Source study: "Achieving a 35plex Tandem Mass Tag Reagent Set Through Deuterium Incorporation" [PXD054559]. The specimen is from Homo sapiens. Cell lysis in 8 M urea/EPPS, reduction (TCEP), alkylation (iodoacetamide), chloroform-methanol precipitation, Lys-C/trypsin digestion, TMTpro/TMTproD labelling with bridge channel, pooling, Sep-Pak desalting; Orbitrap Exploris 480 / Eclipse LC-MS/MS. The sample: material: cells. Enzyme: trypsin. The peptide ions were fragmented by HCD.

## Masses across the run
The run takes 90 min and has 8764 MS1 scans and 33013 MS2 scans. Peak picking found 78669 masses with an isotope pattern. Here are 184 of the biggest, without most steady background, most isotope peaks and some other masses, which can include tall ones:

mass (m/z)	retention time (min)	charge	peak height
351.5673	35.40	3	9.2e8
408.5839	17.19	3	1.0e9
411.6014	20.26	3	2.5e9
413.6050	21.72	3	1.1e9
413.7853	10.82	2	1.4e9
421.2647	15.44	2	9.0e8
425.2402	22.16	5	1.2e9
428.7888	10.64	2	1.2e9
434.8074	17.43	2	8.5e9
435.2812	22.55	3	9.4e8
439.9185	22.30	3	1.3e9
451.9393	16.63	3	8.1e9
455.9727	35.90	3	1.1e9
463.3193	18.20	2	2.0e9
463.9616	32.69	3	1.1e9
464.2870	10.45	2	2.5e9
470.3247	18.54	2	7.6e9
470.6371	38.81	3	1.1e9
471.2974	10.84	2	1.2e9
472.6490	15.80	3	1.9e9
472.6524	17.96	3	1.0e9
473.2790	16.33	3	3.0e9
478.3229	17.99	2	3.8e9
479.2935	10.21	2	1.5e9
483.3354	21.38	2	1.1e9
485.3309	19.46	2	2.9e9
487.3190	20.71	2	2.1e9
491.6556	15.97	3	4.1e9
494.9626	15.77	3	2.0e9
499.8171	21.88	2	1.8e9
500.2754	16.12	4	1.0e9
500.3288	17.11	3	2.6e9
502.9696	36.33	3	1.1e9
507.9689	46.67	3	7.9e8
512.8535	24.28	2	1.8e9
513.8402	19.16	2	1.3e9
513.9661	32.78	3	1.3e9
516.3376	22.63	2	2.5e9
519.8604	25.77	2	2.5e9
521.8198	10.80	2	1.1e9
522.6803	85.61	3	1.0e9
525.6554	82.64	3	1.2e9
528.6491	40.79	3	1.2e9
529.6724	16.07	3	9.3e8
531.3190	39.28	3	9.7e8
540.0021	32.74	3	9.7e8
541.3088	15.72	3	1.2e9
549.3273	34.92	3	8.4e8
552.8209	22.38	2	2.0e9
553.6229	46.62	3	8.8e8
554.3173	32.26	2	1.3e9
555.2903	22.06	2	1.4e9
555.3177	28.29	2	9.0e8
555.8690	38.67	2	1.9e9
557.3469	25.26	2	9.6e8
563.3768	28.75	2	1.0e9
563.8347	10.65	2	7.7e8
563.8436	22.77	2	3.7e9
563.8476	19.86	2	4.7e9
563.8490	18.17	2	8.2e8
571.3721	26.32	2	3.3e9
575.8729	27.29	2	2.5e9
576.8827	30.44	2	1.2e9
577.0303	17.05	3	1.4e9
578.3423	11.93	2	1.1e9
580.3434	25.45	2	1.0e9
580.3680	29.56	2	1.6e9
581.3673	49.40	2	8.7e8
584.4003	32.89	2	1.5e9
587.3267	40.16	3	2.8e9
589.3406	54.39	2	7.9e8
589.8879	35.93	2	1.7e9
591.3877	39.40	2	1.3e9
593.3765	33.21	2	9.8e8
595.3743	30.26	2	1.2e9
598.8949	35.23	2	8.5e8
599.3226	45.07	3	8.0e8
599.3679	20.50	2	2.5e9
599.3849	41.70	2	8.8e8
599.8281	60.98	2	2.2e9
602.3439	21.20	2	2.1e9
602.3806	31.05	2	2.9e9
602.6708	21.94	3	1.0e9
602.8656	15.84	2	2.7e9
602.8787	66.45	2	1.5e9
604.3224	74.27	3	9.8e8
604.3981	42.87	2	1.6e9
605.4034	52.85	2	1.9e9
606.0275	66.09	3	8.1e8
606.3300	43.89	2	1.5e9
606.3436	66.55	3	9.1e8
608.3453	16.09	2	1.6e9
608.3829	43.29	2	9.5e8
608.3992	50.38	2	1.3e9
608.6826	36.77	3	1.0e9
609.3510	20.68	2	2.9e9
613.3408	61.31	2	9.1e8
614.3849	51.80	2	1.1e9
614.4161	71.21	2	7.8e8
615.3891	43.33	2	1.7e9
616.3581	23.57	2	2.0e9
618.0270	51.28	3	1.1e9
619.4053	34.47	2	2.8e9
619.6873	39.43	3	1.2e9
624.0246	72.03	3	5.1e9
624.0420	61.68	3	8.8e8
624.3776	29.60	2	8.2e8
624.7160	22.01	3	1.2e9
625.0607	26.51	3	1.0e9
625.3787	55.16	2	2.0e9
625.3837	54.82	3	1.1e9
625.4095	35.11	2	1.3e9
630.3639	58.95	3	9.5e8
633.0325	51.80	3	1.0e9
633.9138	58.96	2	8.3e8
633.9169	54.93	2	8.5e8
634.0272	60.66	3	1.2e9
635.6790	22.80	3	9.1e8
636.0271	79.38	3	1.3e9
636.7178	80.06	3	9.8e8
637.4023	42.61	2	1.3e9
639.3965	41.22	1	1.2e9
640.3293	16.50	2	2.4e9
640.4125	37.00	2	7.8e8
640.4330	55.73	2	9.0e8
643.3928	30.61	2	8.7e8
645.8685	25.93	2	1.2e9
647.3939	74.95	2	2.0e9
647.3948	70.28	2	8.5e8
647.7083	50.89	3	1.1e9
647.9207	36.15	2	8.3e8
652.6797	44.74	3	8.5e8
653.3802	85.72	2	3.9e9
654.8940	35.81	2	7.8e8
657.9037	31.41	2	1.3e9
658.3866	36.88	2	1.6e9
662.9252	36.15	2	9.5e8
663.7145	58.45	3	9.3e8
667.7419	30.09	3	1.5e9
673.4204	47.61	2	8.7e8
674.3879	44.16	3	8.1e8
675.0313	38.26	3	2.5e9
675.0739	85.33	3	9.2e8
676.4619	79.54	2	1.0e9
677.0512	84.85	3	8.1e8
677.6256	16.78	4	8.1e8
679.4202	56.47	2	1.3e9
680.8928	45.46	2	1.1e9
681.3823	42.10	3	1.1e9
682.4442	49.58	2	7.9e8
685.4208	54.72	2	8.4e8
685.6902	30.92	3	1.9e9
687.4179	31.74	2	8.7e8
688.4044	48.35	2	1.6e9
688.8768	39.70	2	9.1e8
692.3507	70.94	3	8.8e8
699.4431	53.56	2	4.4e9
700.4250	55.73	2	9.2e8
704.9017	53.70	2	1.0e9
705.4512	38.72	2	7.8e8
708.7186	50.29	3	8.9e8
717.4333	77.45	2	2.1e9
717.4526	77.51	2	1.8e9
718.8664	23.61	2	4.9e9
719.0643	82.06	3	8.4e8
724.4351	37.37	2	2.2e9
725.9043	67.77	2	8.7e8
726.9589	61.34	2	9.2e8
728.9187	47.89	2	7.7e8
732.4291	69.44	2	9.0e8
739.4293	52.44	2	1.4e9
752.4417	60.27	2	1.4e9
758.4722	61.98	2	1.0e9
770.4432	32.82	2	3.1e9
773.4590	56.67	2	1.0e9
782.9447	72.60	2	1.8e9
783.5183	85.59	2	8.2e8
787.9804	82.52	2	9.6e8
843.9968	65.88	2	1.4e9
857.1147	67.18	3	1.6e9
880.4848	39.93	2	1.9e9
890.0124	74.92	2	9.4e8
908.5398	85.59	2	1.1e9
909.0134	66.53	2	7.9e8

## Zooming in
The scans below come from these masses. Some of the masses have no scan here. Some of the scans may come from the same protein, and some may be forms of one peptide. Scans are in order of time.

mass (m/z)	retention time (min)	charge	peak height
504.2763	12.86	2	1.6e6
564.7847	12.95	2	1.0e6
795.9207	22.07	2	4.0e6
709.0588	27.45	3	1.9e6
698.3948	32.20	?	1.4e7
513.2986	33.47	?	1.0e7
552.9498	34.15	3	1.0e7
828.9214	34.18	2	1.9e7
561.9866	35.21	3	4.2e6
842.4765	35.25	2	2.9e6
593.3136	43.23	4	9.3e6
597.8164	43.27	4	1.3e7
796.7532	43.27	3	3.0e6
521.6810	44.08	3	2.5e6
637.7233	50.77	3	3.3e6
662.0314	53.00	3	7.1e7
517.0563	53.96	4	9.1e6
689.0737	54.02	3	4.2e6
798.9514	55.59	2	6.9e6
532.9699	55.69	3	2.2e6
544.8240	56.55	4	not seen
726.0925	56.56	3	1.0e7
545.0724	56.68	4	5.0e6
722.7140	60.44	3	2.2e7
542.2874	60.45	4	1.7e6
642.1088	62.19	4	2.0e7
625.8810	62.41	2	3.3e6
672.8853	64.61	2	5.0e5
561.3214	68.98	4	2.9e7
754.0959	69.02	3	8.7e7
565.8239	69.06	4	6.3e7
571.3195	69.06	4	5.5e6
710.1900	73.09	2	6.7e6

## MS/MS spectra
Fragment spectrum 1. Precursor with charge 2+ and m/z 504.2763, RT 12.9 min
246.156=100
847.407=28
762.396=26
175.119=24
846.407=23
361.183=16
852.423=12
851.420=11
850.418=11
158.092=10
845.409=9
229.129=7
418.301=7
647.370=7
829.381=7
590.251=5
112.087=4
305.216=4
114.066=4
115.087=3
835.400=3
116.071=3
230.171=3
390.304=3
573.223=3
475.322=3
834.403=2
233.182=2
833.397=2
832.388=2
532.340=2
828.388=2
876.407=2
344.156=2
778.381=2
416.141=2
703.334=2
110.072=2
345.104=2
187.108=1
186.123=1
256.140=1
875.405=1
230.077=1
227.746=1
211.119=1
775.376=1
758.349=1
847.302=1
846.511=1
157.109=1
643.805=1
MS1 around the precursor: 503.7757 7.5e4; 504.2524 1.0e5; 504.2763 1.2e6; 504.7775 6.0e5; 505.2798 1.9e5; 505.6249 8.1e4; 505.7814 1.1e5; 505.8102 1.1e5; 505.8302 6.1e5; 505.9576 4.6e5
Proposed peptide: (+304.21)-LGGDDAR (99%)
Source protein: Protein HEXIM1 (HEXIM1, O94992)
Peaks accounted for: y1+ (175.119); y2+ (246.156); y3+ (361.183); y6+ (590.251); b1+ (418.301); b2+ (475.322); b3+ (532.340); b4+ (647.370); b5+ (762.396); y1-H2O+ (157.109); y1-NH3+ (158.092); y2-NH3+ (229.129); y3-NH3+ (344.156); y6-NH3+ (573.223); a1+ (390.304); int. GGD (230.077); int. GGDD (345.104); imm(R-NH3) (112.087); tag ion (305.216)

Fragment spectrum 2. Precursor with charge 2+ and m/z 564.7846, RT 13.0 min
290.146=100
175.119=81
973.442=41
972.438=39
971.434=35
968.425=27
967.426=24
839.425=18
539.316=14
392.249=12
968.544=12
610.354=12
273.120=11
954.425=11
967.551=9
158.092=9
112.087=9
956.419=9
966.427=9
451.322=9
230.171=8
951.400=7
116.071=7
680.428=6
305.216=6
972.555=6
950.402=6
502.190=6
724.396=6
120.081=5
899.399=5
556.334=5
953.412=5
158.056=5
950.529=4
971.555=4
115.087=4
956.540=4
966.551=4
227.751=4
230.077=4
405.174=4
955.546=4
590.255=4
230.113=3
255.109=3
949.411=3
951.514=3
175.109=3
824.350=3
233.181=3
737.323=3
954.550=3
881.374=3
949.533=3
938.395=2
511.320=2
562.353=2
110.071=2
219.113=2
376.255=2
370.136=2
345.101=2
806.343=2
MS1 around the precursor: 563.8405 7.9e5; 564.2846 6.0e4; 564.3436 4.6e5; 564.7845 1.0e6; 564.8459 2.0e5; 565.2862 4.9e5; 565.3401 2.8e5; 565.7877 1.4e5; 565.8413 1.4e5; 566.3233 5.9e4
Proposed peptide: (+304.21)-SFANDDR (99%)
Source protein: Spermatid perinuclear RNA-binding protein (STRBP, Q96SI9)
Peaks accounted for: y1+ (175.119); y2+ (290.146); y3+ (405.174); y5+ (590.255); y6+ (737.323); b1+ (392.249); b2+ (539.316); b3+ (610.354); b4+ (724.396); b5+ (839.425); y1-NH3+ (158.092); y2-NH3+ (273.120); y4-NH3+ (502.190); a2+ (511.320); int. FA (219.113); int. ND (230.077); imm(R-NH3) (112.087); imm(F) (120.081); tag ion (305.216)

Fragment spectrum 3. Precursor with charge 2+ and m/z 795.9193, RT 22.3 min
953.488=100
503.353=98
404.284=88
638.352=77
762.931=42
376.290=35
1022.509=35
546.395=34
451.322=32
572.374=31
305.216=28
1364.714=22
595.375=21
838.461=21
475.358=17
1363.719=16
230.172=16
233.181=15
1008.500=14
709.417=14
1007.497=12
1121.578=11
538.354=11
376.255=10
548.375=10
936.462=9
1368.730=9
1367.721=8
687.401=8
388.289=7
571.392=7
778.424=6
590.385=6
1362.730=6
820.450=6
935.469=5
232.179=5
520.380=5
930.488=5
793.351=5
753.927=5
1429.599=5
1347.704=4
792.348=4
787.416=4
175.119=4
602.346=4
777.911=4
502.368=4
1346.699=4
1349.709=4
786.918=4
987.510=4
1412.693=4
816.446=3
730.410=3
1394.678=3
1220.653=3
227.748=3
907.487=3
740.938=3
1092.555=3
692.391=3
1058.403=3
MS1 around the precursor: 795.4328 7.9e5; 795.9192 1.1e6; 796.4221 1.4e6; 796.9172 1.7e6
Proposed peptide: (+304.21)-VM(+15.99)SDDQGSK(+304.21) (60%)
Source protein: Polyadenylate-binding protein 4-like (PABPC4L, P0CB38), if the peptide is right
Peaks accounted for: y1+ (451.322); y2+ (538.354); y3+ (595.375); y5+ (838.461); y6+ (953.488); b1+ (404.284); b3+ (638.352); y5-H2O+ (820.450); y6-H2O+ (935.469); y6-NH3+ (936.462); y7-H2O+ (1022.509); a1+ (376.290); precursor-H2O++ (786.918); tag ion (305.216); precursor-H2O++ M+1 (787.416)

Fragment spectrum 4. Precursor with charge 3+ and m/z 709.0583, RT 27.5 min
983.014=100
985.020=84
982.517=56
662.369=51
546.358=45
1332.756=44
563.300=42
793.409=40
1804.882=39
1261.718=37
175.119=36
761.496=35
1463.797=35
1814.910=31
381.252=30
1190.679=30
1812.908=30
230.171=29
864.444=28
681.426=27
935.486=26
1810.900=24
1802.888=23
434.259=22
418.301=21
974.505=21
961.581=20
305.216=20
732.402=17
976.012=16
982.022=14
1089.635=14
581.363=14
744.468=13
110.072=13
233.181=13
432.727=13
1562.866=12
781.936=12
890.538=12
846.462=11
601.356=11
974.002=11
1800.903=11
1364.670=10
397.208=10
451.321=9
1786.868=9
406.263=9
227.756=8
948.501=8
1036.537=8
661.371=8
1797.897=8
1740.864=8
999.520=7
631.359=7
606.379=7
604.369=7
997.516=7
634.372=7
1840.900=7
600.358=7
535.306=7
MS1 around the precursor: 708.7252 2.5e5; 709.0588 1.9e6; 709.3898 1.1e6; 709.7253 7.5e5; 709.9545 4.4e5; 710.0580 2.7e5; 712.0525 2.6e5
Proposed peptide: (+304.21)-EEVMAATQAEGPK(+304.21)R (99%)
Source protein: Peptidylprolyl isomerase domain and WD repeat-containing protein 1 (PPWD1, Q96BP3)
Peaks accounted for: y1+ (175.119); y4+ (761.496); y4++ (381.252); y5+ (890.538); y6+ (961.581); y7+ (1089.635); y8+ (1190.679); y9+ (1261.718); y9++ (631.359); y10+ (1332.756); y11+ (1463.797); y11++ (732.402); y12+ (1562.866); y12++ (781.936); y13++ (846.462); b1+ (434.259); b2+ (563.300); b3+ (662.369); b4+ (793.409); b5+ (864.444); b6+ (935.486); b7+ (1036.537); b10+ (1364.670); y4-NH3+ (744.468); a1+ (406.263); a2+ (535.306); a3+ (634.372); tag ion (305.216)

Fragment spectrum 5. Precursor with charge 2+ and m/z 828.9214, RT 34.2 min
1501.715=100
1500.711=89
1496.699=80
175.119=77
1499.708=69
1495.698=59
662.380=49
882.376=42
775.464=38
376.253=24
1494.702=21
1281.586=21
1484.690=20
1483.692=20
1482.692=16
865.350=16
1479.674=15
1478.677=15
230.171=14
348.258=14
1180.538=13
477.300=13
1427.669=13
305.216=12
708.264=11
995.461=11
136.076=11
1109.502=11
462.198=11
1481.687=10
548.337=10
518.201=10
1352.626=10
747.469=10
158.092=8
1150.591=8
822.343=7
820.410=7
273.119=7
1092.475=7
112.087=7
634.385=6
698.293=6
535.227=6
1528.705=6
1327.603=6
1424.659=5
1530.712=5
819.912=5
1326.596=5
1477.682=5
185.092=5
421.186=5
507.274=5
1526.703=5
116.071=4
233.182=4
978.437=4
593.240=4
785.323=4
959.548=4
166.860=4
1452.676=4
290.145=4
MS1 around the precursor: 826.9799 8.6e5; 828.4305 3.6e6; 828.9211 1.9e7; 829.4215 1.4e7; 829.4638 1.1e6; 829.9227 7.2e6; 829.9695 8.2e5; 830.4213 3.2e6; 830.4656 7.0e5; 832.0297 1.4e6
Proposed peptide: (+304.21)-ATANLPSYNMDR (99%)
Source protein: Ubiquitin-associated domain-containing protein 1 (UBAC1, Q9BSL1)
Peaks accounted for: y1+ (175.119); y2+ (290.145); y3+ (421.186); y4+ (535.227); y5+ (698.293); y6+ (785.323); y7+ (882.376); y8+ (995.461); y9+ (1109.502); y10+ (1180.538); y11+ (1281.586); b1+ (376.253); b2+ (477.300); b3+ (548.337); b4+ (662.380); b5+ (775.464); b7+ (959.548); y1-NH3+ (158.092); y2-NH3+ (273.119); y4-NH3+ (518.201); y7-NH3+ (865.350); y8-NH3+ (978.437); y9-NH3+ (1092.475); a1+ (348.258); a4+ (634.385); a5+ (747.469); precursor-H2O++ (819.912); precursor-NH3++ (820.410); int. PSYN (462.198); int. PSYNM (593.240); int. PSYNMD (708.264); imm(R-NH3) (112.087); imm(Y) (136.076); tag ion (305.216)

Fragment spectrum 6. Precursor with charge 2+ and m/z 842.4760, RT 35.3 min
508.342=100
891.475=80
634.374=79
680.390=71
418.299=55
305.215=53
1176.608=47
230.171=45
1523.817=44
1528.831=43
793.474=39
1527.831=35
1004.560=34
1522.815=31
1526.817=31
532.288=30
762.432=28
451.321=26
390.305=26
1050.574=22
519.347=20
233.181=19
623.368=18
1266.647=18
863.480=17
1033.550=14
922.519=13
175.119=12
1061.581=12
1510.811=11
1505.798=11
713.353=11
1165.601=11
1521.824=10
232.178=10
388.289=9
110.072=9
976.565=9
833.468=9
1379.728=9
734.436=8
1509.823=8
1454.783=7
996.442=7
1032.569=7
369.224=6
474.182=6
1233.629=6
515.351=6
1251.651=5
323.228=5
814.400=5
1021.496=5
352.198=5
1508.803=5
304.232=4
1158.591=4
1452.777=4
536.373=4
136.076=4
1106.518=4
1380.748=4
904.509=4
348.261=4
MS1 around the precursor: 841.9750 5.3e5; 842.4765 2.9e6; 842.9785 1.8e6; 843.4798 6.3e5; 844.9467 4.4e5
Proposed peptide: (+304.21)-LTDQEIGDGK(+304.21) (99%)
Source protein: Brefeldin A-inhibited guanine nucleotide-exchange protein 2 (ARFGEF2, Q9Y6D5)
Peaks accounted for: y1+ (451.321); y2+ (508.342); y3+ (623.368); y4+ (680.390); y5+ (793.474); y6+ (922.519); y7+ (1050.574); y8+ (1165.601); y9+ (1266.647); b1+ (418.299); b2+ (519.347); b3+ (634.374); b4+ (762.432); b5+ (891.475); b6+ (1004.560); b7+ (1061.581); b8+ (1176.608); b9+ (1233.629); y6-H2O+ (904.509); y7-H2O+ (1032.569); y7-NH3+ (1033.550); b8-H2O+ (1158.591); a1+ (390.305); a4+ (734.436); a5+ (863.480); a6+ (976.565); precursor-H2O++ (833.468); int. TDQE (474.182); tag ion (305.215)

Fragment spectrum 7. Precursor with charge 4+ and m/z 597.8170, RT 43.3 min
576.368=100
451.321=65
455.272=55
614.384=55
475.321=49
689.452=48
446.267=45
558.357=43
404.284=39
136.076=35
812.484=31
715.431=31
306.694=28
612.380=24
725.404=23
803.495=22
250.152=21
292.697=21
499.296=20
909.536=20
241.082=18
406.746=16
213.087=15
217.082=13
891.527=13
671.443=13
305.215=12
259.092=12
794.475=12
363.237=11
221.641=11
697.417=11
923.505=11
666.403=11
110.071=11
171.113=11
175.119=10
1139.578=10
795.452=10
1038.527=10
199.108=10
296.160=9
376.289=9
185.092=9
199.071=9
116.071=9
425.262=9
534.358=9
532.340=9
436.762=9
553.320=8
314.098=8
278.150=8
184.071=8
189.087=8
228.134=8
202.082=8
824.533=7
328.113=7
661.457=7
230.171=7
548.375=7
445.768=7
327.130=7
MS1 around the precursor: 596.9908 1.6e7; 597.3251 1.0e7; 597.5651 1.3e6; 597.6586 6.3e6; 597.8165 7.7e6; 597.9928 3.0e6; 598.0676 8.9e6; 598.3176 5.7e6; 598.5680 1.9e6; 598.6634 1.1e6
Proposed peptide: (+304.21)-VATLNSEEESDPPTYK(+304.21) (99%)
Source protein: Vigilin (HDLBP, Q00341)
Peaks accounted for: y1+ (451.321); y2+ (614.384); y3+ (715.431); y4+ (812.484); y4++ (406.746); y5+ (909.536); y5++ (455.272); b1+ (404.284); b2+ (475.321); b3+ (576.368); b4+ (689.452); b5+ (803.495); y3-H2O+ (697.417); y4-H2O+ (794.475); y4-NH3+ (795.452); y5-H2O+ (891.527); y5-H2O++ (446.267); b3-H2O+ (558.357); b4-H2O+ (671.443); a1+ (376.289); a3+ (548.375); a4+ (661.457); int. PT-CO (171.113); int. NS-H2O (184.071); int. DP-CO (185.092); int. SE-CO (189.087); int. SE-H2O (199.071); int. PT (199.108); int. NS (202.082); int. DP (213.087); int. SE (217.082); int. LN (228.134); int. EE-H2O (241.082); int. EE (259.092); int. PPT-H2O (278.150); int. PPT (296.160); imm(Y) (136.076); tag ion (305.215)

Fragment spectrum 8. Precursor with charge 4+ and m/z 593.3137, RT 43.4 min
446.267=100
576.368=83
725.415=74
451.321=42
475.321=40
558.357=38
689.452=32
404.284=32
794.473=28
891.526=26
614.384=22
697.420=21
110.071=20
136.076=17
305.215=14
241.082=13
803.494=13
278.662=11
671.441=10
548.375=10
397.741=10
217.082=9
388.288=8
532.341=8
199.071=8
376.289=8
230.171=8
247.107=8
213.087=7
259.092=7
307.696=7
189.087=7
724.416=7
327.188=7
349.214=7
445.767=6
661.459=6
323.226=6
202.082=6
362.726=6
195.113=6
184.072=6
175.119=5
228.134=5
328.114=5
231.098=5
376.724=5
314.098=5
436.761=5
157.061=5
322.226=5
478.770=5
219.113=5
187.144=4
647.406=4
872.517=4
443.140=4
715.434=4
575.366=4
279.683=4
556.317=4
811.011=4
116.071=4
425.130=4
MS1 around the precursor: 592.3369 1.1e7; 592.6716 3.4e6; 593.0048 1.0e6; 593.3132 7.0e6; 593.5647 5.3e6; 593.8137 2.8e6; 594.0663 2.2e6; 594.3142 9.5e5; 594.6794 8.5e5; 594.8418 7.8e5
Relative to scan 7, the neutral mass is about 18.01 Da lighter. Shared peaks include that scan's b1+, b2+, b3+, b4+, b5+, y1+ and y2+. Shifted by that mass, divided by the ion's charge: that scan's y3+ to 697.420, y4+ to 794.473, y4++ to 397.741, y5+ to 891.526, y5++ to 446.267.
Proposed peptide: (+304.21)-VATLNSEEESDPPT(-18.01)YK(+304.21) (90%)
Source protein: Vigilin (HDLBP, Q00341)
Peaks accounted for: y1+ (451.321); y2+ (614.384); y2++ (307.696); y3+ (697.420); y3++ (349.214); y4+ (794.473); y4++ (397.741); y5+ (891.526); y5++ (446.267); b1+ (404.284); b2+ (475.321); b3+ (576.368); b4+ (689.452); b5+ (803.494); b3-H2O+ (558.357); b4-H2O+ (671.441); b6-H2O+ (872.517); a1+ (376.289); a3+ (548.375); a4+ (661.459); int. NS-H2O (184.072); int. SE-CO (189.087); int. PP (195.113); int. SE-H2O (199.071); int. NS (202.082); int. DP (213.087); int. SE (217.082); int. T(-18.01)Y-CO (219.113); int. LN (228.134); int. EE-CO (231.098); int. EE-H2O (241.082); int. T(-18.01)Y (247.107); int. EE (259.092); imm(Y) (136.076); tag ion (305.215)

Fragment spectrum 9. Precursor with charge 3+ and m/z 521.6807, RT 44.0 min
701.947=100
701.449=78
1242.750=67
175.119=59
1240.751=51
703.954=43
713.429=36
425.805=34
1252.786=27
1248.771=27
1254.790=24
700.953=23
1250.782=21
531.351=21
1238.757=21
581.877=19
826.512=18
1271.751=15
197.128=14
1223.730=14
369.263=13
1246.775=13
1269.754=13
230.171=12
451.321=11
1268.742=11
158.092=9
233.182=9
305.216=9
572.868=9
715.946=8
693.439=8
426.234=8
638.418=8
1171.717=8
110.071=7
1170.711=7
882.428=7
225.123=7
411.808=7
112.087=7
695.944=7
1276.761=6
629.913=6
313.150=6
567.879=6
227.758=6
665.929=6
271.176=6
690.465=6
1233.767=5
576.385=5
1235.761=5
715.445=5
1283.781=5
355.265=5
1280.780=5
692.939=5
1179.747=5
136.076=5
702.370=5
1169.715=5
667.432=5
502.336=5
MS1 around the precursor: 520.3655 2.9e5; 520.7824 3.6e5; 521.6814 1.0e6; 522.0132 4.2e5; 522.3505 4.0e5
Proposed peptide: (+304.21)-K(+304.21)LPNTLLR (99%)
Source protein: Ankyrin repeat domain-containing protein 40 (ANKRD40, Q6AI12) (or a close relative)
Peaks accounted for: y1+ (175.119); y4+ (502.336); y6+ (713.429); y7+ (826.512); b1++ (369.263); b2++ (425.805); b4++ (531.351); b5++ (581.877); b6++ (638.418); y1-NH3+ (158.092); y2-NH3+ (271.176); b5-H2O++ (572.868); b6-NH3++ (629.913); int. PNT (313.150); int. LPNT (426.234); imm(R-NH3) (112.087); tag ion (305.216)

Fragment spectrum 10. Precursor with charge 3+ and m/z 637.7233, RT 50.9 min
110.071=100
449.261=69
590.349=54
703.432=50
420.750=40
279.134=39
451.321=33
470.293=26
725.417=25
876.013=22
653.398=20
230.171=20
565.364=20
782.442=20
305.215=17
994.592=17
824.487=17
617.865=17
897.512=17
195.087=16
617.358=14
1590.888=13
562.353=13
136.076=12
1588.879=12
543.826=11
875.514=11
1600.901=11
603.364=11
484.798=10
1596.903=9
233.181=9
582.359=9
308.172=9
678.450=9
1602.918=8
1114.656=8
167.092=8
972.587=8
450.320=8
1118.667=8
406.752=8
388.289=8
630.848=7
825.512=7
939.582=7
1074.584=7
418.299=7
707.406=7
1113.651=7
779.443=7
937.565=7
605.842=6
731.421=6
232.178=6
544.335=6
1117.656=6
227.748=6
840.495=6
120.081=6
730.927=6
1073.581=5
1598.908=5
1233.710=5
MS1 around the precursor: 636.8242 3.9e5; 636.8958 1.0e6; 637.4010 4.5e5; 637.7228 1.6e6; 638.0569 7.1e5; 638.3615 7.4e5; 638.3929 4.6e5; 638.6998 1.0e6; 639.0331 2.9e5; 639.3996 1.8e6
Proposed peptide: (+304.21)-K(+304.21)SDFFINK(+304.21) (99%)
Source protein: Probable E3 ubiquitin-protein ligase HERC4 (HERC4, Q5GLZ8)
Peaks accounted for: y1+ (451.321); y2+ (565.364); y3+ (678.450); y4+ (825.512); y5+ (972.587); b3+ (939.582); b3++ (470.293); b4++ (543.826); b5+ (1233.710); b5++ (617.358); b7++ (730.927); imm(F) (120.081); tag ion (305.215); b5++ M+1 (617.865)

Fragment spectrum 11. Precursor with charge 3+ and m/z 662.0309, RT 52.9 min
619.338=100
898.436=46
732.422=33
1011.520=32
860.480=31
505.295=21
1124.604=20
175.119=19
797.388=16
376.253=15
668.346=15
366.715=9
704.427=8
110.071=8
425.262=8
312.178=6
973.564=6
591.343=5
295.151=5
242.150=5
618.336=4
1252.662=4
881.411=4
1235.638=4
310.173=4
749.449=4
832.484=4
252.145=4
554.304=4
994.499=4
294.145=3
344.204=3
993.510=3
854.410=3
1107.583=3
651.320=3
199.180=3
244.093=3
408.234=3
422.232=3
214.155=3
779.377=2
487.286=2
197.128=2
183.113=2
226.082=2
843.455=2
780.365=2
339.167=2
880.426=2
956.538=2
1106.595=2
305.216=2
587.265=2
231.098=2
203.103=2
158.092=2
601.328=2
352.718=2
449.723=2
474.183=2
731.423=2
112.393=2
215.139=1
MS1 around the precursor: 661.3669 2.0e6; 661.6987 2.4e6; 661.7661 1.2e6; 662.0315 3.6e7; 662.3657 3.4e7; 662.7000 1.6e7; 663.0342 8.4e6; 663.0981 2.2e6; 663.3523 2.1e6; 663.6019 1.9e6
Proposed peptide: (+304.21)-AENLQLLTENELHR (99%)
Source protein: Protein HEXIM1 (HEXIM1, O94992)
Peaks accounted for: y1+ (175.119); y2+ (312.178); y3+ (425.262); y4+ (554.304); y5+ (668.346); y6+ (797.388); y7+ (898.436); y7++ (449.723); y8+ (1011.520); y9+ (1124.604); y10+ (1252.662); b1+ (376.253); b2+ (505.295); b3+ (619.338); b4+ (732.422); b5+ (860.480); b6+ (973.564); y1-NH3+ (158.092); y2-NH3+ (295.151); y3-NH3+ (408.234); y5-NH3+ (651.320); y6-H2O+ (779.377); y6-NH3+ (780.365); y7-H2O+ (880.426); y7-NH3+ (881.411); y8-H2O+ (993.510); y8-NH3+ (994.499); y9-H2O+ (1106.595); y9-NH3+ (1107.583); y10-NH3+ (1235.638); b2-H2O+ (487.286); b3-H2O+ (601.328); b5-NH3+ (843.455); b6-NH3+ (956.538); a3+ (591.343); a4+ (704.427); a5+ (832.484); int. LT-H2O (197.128); int. TE-CO (203.103); int. LQ-CO (214.155); int. LT (215.139); int. EN-H2O (226.082); int. TE (231.098); int. LQ (242.150); int. EN (244.093); int. TENE (474.183); imm(H) (110.071); tag ion (305.216)

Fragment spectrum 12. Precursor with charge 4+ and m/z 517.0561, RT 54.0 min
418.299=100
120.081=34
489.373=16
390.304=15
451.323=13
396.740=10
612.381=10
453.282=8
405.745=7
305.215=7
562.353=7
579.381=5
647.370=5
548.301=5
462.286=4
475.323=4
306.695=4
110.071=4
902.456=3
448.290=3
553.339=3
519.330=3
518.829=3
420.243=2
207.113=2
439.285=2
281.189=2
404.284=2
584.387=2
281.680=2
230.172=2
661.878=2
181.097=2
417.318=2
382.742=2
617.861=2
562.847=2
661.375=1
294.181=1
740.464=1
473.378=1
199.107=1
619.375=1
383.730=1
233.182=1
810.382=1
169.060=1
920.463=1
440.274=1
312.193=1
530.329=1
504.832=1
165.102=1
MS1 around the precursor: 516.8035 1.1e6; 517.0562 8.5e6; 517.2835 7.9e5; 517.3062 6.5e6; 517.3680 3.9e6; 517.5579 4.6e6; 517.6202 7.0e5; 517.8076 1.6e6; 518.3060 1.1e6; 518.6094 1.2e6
Proposed peptide: (+304.21)-GIHPTIISESFQK(+304.21) (99%)
Source protein: T-complex protein 1 subunit delta (CCT4, P50991)
Peaks accounted for: y1+ (451.323); y2+ (579.381); b2+ (475.323); b3+ (612.381); b3++ (306.695); b5++ (405.745); b6++ (462.286); b7++ (518.829); y2-NH3++ (281.680); b5-H2O++ (396.740); b6-H2O++ (453.282); b8-H2O++ (553.339); b9-H2O++ (617.861); b10-H2O++ (661.375); a3+ (584.387); int. PTI-H2O (294.181); int. PTI (312.193); imm(H) (110.071); imm(F) (120.081); tag ion (305.215); b7++ M+1 (519.330); b10-H2O++ M+1 (661.878)

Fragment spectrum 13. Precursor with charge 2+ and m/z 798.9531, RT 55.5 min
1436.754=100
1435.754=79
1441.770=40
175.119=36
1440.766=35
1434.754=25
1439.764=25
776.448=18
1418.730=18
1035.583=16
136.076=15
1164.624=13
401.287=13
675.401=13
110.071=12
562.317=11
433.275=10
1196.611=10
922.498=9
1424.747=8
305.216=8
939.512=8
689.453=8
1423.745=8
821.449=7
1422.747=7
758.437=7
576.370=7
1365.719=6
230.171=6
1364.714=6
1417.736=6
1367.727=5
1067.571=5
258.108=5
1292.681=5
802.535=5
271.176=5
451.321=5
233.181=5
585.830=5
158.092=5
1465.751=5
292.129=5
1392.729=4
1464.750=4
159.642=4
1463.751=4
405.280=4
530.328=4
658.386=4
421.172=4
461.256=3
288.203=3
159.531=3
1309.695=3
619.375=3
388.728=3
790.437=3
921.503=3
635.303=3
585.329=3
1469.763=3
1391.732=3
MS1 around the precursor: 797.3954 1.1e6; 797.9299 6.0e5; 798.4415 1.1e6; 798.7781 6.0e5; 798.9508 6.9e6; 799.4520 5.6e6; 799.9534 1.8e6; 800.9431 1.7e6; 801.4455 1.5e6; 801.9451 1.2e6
Proposed peptide: (+304.21)-QELTYQELLR (99%)
Source protein: Ankyrin repeat domain-containing protein 40 (ANKRD40, Q6AI12)
Peaks accounted for: y1+ (175.119); y2+ (288.203); y3+ (401.287); y4+ (530.328); y5+ (658.386); y6+ (821.449); y7+ (922.498); y8+ (1035.583); y9+ (1164.624); b1+ (433.275); b2+ (562.317); b3+ (675.401); b4+ (776.448); b5+ (939.512); b6+ (1067.571); b7+ (1196.611); b8+ (1309.695); y1-NH3+ (158.092); y2-NH3+ (271.176); b4-H2O+ (758.437); b5-H2O+ (921.503); b8-NH3+ (1292.681); a1+ (405.280); precursor-NH3++ (790.437); int. YQE (421.172); imm(Y) (136.076); tag ion (305.216)

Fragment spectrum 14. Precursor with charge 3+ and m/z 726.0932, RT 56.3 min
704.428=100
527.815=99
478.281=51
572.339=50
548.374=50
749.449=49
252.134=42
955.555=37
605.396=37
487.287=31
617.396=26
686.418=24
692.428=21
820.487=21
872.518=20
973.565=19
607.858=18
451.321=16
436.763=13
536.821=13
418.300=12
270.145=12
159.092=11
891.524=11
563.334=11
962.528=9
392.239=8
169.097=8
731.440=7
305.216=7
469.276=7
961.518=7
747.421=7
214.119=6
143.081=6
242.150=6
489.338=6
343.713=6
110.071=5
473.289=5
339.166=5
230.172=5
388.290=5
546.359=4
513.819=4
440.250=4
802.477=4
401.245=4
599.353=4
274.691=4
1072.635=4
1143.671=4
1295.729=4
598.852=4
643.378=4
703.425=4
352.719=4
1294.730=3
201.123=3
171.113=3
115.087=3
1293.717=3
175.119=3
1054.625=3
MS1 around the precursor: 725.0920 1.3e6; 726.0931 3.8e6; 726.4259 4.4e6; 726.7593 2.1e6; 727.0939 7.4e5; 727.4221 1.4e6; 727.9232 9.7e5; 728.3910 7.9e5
Proposed peptide: (+304.21)-LAGASPATVAAAAAGSGPK(+304.21) (99%)
Source protein: a variant or close relative of Protein flightless-1 homolog (FLII, Q13045)
Peaks accounted for: y1+ (451.321); y2+ (548.374); y2++ (274.691); y3+ (605.396); y4+ (692.428); y5+ (749.449); y6+ (820.487); y7+ (891.524); b1+ (418.300); b2+ (489.338); b3+ (546.359); b4+ (617.396); b5+ (704.428); b7+ (872.518); b8+ (973.565); b9+ (1072.635); b10+ (1143.671); y5-H2O+ (731.440); y6-H2O+ (802.477); b5-H2O+ (686.418); b8-H2O+ (955.555); b9-H2O+ (1054.625); int. AA-CO (115.087); int. AA (143.081); int. PA (169.097); int. VA (171.113); int. TV (201.123); int. AAA (214.119); int. VAA (242.150); int. PAT-H2O (252.134); int. PAT (270.145); int. PATVA (440.250); tag ion (305.216)

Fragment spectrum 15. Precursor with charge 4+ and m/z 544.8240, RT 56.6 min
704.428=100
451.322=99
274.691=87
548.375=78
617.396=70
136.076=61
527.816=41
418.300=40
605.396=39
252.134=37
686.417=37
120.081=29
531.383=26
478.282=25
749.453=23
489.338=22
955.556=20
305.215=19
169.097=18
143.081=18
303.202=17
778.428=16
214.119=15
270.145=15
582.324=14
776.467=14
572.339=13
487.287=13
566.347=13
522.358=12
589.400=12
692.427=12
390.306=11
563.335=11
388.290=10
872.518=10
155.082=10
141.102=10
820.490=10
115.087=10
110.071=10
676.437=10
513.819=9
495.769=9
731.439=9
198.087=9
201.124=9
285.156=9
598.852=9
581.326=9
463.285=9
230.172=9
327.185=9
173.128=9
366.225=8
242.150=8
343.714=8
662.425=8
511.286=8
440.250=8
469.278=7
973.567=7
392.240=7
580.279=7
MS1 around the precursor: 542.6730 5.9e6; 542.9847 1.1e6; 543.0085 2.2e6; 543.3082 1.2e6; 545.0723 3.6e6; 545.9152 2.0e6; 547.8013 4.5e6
Same neutral mass as scan 14, in a different charge state and at about the same time. Shared peaks include that scan's b8+, y1+, y2+, y2++, y3+, y4+, y5+ and y6+.
Proposed peptide: (+304.21)-LAGASPATVAAAAAGSGPK(+304.21) (90%)
Source protein: a variant or close relative of Protein flightless-1 homolog (FLII, Q13045)
Peaks accounted for: y1+ (451.322); y2+ (548.375); y2++ (274.691); y3+ (605.396); y3++ (303.202); y4+ (692.427); y5+ (749.453); y6+ (820.490); b1+ (418.300); b2+ (489.338); b4+ (617.396); b5+ (704.428); b7+ (872.518); b8+ (973.567); y5-H2O+ (731.439); y5-H2O++ (366.225); b5-H2O+ (686.417); b8-H2O+ (955.556); a1+ (390.306); a4+ (589.400); a5+ (676.437); int. AA-CO (115.087); int. PA-CO (141.102); int. AA (143.081); int. GP (155.082); int. PA (169.097); int. TV-CO (173.128); int. TV (201.124); int. AAA (214.119); int. VAA (242.150); int. PAT-H2O (252.134); int. PAT (270.145); int. AAAA (285.156); int. PATVA (440.250); int. PATVAA (511.286); tag ion (305.215)

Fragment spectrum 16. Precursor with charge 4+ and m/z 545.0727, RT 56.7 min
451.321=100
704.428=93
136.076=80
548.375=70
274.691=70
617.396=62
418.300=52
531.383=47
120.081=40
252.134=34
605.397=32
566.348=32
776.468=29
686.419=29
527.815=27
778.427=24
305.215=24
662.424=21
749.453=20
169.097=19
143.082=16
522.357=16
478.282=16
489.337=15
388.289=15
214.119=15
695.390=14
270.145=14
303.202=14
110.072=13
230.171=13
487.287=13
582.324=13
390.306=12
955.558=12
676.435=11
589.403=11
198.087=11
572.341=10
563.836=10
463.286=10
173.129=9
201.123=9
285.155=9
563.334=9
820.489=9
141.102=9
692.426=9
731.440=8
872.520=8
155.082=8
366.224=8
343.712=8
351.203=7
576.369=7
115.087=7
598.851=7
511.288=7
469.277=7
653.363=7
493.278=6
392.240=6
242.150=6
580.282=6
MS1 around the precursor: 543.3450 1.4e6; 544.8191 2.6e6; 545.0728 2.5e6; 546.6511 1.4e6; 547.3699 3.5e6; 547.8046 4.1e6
Proposed peptide: (+304.21)-LAGASPATVAAAAAGSGPK(+304.21) via the M+1 peak (99%)
Source protein: a variant or close relative of Protein flightless-1 homolog (FLII, Q13045)
Peaks accounted for: y1+ (451.321); y2+ (548.375); y2++ (274.691); y3+ (605.397); y3++ (303.202); y4+ (692.426); y5+ (749.453); y6+ (820.489); b1+ (418.300); b2+ (489.337); b4+ (617.396); b5+ (704.428); b7+ (872.520); y5-H2O+ (731.440); y5-H2O++ (366.224); b5-H2O+ (686.419); b8-H2O+ (955.558); a1+ (390.306); a4+ (589.403); a5+ (676.435); int. AA-CO (115.087); int. PA-CO (141.102); int. AA (143.082); int. GP (155.082); int. PA (169.097); int. TV-CO (173.129); int. TV (201.123); int. AAA (214.119); int. VAA (242.150); int. PAT-H2O (252.134); int. PAT (270.145); int. AAAA (285.155); int. PATVAA (511.288); tag ion (305.215)

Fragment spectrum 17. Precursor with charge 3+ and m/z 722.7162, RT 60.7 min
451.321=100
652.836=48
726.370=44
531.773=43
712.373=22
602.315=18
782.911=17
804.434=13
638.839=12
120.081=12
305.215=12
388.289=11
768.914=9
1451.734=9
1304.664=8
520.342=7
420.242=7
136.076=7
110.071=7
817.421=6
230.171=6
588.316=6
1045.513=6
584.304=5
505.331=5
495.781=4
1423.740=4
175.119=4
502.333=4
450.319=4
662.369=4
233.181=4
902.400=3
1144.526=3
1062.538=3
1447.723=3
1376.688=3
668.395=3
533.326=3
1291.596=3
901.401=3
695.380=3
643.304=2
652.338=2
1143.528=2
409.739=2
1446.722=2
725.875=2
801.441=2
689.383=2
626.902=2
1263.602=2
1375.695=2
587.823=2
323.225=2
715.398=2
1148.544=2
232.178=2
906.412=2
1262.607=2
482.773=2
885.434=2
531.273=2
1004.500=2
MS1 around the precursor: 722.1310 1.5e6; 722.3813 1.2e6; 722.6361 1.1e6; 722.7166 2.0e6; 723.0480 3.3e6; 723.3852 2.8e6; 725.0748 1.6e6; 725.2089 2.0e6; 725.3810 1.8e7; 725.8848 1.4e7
Proposed peptide: (+304.21)-DIEREDIEFIC(+47.98)K(+304.21) (90%)
Source protein: T-complex protein 1 subunit delta (CCT4, P50991)
Peaks accounted for: y1+ (451.321); y2+ (602.315); y3+ (715.398); b1+ (420.242); b2+ (533.326); b3+ (662.369); b4++ (409.739); b6+ (1062.538); b6++ (531.773); b7++ (588.316); b8+ (1304.664); b8++ (652.836); b9+ (1451.734); b9++ (726.370); b10++ (782.911); y2-H2O+ (584.304); b4-NH3+ (801.441); b6-NH3+ (1045.513); a2+ (505.331); a9+ (1423.740); imm(F) (120.081); tag ion (305.215)

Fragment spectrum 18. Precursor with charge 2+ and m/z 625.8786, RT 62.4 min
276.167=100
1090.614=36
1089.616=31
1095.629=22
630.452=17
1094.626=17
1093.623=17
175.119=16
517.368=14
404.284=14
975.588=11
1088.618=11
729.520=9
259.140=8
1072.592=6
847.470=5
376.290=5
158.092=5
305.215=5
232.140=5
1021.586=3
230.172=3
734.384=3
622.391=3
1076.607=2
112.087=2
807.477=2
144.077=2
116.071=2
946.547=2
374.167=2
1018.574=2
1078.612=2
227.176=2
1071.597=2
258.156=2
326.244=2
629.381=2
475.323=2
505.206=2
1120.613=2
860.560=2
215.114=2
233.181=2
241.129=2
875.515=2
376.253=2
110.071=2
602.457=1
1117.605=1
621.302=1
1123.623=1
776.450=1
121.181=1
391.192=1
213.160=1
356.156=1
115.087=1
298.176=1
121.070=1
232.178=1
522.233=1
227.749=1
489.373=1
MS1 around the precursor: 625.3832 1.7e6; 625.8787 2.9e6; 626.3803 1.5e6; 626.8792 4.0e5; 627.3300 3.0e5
Proposed peptide: (+304.21)-VLLVMDTR (99%)
Source protein: Ribosomal protein S6 kinase delta-1 (RPS6KC1, Q96S38)
Peaks accounted for: y1+ (175.119); y2+ (276.167); y3+ (391.192); y4+ (522.233); y5+ (621.302); y6+ (734.384); y7+ (847.470); b1+ (404.284); b2+ (517.368); b3+ (630.452); b4+ (729.520); b5+ (860.560); b6+ (975.588); y1-NH3+ (158.092); y2-H2O+ (258.156); y2-NH3+ (259.140); y3-NH3+ (374.167); y4-NH3+ (505.206); a1+ (376.290); a2+ (489.373); a3+ (602.457); int. LV (213.160); int. LL (227.176); int. LLV (326.244); imm(R-NH3) (112.087); tag ion (305.215)

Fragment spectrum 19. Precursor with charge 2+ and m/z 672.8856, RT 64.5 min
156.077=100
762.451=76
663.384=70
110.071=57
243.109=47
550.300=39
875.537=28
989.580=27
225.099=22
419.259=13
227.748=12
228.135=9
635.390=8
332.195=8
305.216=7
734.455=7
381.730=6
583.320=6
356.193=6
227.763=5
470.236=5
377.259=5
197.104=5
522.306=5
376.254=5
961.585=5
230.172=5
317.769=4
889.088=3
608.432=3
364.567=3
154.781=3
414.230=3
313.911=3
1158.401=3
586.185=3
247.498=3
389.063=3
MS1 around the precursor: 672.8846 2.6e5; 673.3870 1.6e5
Proposed peptide: (+304.21)-NMLVLNLSH (99%)
Source protein: Protein flightless-1 homolog (FLII, Q13045)
Peaks accounted for: y1+ (156.077); y2+ (243.109); y3+ (356.193); y4+ (470.236); y5+ (583.320); b1+ (419.259); b2+ (550.300); b3+ (663.384); b4+ (762.451); b5+ (875.537); b6+ (989.580); y2-H2O+ (225.099); a2+ (522.306); a3+ (635.390); a4+ (734.455); a6+ (961.585); int. LN (228.135); imm(H) (110.071); tag ion (305.216)

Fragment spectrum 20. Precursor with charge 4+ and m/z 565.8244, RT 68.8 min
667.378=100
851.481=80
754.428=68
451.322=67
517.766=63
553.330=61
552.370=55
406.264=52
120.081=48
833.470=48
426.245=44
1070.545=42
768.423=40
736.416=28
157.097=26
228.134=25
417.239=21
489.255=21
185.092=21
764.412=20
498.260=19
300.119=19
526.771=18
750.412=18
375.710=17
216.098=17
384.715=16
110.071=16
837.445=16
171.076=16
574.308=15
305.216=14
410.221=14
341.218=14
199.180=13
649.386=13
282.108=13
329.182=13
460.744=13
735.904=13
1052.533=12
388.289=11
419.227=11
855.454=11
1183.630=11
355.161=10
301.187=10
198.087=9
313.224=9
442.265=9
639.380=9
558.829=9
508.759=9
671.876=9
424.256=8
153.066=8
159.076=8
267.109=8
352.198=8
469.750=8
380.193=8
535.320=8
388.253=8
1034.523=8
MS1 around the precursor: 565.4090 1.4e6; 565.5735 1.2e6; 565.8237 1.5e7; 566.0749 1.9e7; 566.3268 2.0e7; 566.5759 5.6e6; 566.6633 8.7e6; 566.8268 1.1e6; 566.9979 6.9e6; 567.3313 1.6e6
Proposed peptide: (+304.21)-TFNTSTGGLLLPSDTK(+304.21) (99%)
Source protein: X-ray repair cross-complementing protein 6 (XRCC6, P12956)
Peaks accounted for: y1+ (451.322); y2+ (552.370); y4+ (754.428); y5+ (851.481); y5++ (426.245); b1+ (406.264); b2+ (553.330); b3+ (667.378); b4+ (768.423); b5+ (855.454); b8+ (1070.545); b9+ (1183.630); y3-H2O+ (649.386); y4-H2O+ (736.416); y5-H2O+ (833.470); y5-H2O++ (417.239); b2-H2O+ (535.320); b4-H2O+ (750.412); b5-H2O+ (837.445); b8-H2O+ (1052.533); a3+ (639.380); int. PS-CO (157.097); int. TG (159.076); int. PS (185.092); int. NT-H2O (198.087); int. NT (216.098); int. GGL (228.134); int. PSD-H2O (282.108); int. PSD (300.119); int. TGGL (329.182); int. GGLL (341.218); imm(F) (120.081); tag ion (305.216)

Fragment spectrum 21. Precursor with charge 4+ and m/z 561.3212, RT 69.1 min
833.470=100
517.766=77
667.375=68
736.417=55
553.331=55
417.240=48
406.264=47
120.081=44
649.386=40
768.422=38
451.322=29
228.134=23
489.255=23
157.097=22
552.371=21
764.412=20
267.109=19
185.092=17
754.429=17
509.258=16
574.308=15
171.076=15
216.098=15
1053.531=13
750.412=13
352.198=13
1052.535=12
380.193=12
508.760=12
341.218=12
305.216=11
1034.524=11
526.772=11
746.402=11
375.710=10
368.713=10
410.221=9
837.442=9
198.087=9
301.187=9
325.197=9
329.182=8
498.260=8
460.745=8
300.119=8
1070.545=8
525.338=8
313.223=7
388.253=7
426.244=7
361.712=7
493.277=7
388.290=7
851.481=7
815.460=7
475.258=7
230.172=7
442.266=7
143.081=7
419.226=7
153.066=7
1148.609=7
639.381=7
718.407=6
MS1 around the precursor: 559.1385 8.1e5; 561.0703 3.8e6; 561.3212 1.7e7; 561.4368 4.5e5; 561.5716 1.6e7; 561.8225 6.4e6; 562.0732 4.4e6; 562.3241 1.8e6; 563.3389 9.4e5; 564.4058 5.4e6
Proposed peptide: unassigned

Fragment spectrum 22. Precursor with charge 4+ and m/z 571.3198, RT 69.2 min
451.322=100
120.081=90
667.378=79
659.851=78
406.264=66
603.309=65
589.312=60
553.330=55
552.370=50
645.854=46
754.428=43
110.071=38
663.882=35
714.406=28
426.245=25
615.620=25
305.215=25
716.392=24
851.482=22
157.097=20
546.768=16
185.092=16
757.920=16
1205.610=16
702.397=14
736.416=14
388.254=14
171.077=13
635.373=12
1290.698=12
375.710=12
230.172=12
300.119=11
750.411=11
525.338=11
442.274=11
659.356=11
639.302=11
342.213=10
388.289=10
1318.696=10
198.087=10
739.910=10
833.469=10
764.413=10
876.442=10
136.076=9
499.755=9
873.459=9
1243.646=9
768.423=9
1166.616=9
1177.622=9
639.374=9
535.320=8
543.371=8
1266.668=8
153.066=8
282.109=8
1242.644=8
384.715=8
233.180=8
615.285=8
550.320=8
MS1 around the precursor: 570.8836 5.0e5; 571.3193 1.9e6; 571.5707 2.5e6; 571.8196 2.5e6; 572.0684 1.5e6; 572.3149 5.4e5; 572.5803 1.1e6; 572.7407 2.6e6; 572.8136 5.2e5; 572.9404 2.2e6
Proposed peptide: no peptide assigned

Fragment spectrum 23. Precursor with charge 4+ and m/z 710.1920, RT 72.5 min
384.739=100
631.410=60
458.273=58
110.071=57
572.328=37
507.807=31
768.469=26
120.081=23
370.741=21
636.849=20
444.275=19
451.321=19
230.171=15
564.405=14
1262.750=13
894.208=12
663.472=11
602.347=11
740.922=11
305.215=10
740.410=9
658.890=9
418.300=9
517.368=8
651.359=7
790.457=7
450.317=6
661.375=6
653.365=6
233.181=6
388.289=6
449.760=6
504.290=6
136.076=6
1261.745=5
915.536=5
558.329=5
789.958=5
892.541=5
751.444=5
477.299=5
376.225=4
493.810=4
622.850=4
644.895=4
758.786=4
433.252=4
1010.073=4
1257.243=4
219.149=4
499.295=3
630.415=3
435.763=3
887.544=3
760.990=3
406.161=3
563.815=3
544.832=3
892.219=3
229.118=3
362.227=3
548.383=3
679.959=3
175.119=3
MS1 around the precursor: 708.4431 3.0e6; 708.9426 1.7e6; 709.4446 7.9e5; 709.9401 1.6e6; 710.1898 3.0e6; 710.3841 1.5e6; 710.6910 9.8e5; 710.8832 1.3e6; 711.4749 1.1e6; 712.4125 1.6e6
Proposed peptide: (+304.21)-K(+304.21)ESYSIYVYK(+304.21)VLK(+304.21) via the M+1 peak (90%)
Source protein: Histone H2B type 1-J (H2BC11, P06899) (or a close relative)
Peaks accounted for: y1+ (451.321); y2+ (564.405); y3+ (663.472); y7++ (760.990); b3++ (477.299); b5++ (602.347); b6++ (658.890); b8++ (789.958); imm(Y) (136.076); tag ion (305.215); b8++ M+1 (790.457)

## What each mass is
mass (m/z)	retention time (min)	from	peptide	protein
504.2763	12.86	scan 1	(+304.21)-LGGDDAR	HEXIM1
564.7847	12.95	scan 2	(+304.21)-SFANDDR	STRBP
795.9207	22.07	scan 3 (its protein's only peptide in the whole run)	(+304.21)-VM(+15.99)SDDQGSK(+304.21) (uncertain)	PABPC4L, if the peptide is right (rests on one peptide)
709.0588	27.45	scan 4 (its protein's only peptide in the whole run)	(+304.21)-EEVMAATQAEGPK(+304.21)R	PPWD1 (rests on one peptide)
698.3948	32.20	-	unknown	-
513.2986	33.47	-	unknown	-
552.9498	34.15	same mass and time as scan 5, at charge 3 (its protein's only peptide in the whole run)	(+304.21)-ATANLPSYNMDR	UBAC1 (rests on one peptide)
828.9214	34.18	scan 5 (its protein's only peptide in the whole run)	(+304.21)-ATANLPSYNMDR	UBAC1 (rests on one peptide)
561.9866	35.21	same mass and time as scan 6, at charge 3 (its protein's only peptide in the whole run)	(+304.21)-LTDQEIGDGK(+304.21)	ARFGEF2 (rests on one peptide)
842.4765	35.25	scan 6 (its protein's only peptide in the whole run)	(+304.21)-LTDQEIGDGK(+304.21)	ARFGEF2 (rests on one peptide)
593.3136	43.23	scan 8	(+304.21)-VATLNSEEESDPPT(-18.01)YK(+304.21)	HDLBP
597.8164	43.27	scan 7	(+304.21)-VATLNSEEESDPPTYK(+304.21)	HDLBP
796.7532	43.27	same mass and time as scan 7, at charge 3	(+304.21)-VATLNSEEESDPPTYK(+304.21)	HDLBP
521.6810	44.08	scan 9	(+304.21)-K(+304.21)LPNTLLR	ANKRD40 (or a close relative)
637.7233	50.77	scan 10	(+304.21)-K(+304.21)SDFFINK(+304.21)	HERC4
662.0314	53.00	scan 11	(+304.21)-AENLQLLTENELHR	HEXIM1
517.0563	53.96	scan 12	(+304.21)-GIHPTIISESFQK(+304.21)	CCT4
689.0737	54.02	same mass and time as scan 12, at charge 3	(+304.21)-GIHPTIISESFQK(+304.21)	CCT4
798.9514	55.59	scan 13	(+304.21)-QELTYQELLR	ANKRD40
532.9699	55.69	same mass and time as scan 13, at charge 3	(+304.21)-QELTYQELLR	ANKRD40
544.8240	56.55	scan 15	(+304.21)-LAGASPATVAAAAAGSGPK(+304.21)	a variant or close relative of FLII
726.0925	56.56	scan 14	(+304.21)-LAGASPATVAAAAAGSGPK(+304.21)	a variant or close relative of FLII
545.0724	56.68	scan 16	(+304.21)-LAGASPATVAAAAAGSGPK(+304.21) via the M+1 peak	a variant or close relative of FLII
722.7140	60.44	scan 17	(+304.21)-DIEREDIEFIC(+47.98)K(+304.21)	CCT4
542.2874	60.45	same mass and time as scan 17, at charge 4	(+304.21)-DIEREDIEFIC(+47.98)K(+304.21)	CCT4
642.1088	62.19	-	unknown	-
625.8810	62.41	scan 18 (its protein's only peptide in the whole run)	(+304.21)-VLLVMDTR	RPS6KC1 (rests on one peptide)
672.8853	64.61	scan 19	(+304.21)-NMLVLNLSH	FLII
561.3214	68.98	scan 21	unknown	-
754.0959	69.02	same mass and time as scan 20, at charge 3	(+304.21)-TFNTSTGGLLLPSDTK(+304.21)	XRCC6
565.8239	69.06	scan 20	(+304.21)-TFNTSTGGLLLPSDTK(+304.21)	XRCC6
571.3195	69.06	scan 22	unknown	-
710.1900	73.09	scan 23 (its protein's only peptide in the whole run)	(+304.21)-K(+304.21)ESYSIYVYK(+304.21)VLK(+304.21) via the M+1 peak	H2BC11 (or a close relative) (rests on one peptide)

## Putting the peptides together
- Scans 1 and 11: 2 peptides of Protein HEXIM1 (HEXIM1, O94992). These scans cover residues 315-321 and 334-347 of its 359 residues.
- Scans 9 and 13: 2 peptides of Ankyrin repeat domain-containing protein 40 (ANKRD40, Q6AI12). These scans cover residues 285-294 and 312-319 of its 368 residues. 1 of the peptides could also come from a close relative.
- Scans 12 and 17: 2 peptides of T-complex protein 1 subunit delta (CCT4, P50991). These scans cover residues 127-139 and 327-338 of its 539 residues.
- Scans 14, 15, 16 and 19: 2 peptides of Protein flightless-1 homolog (FLII, Q13045) or of its close relatives.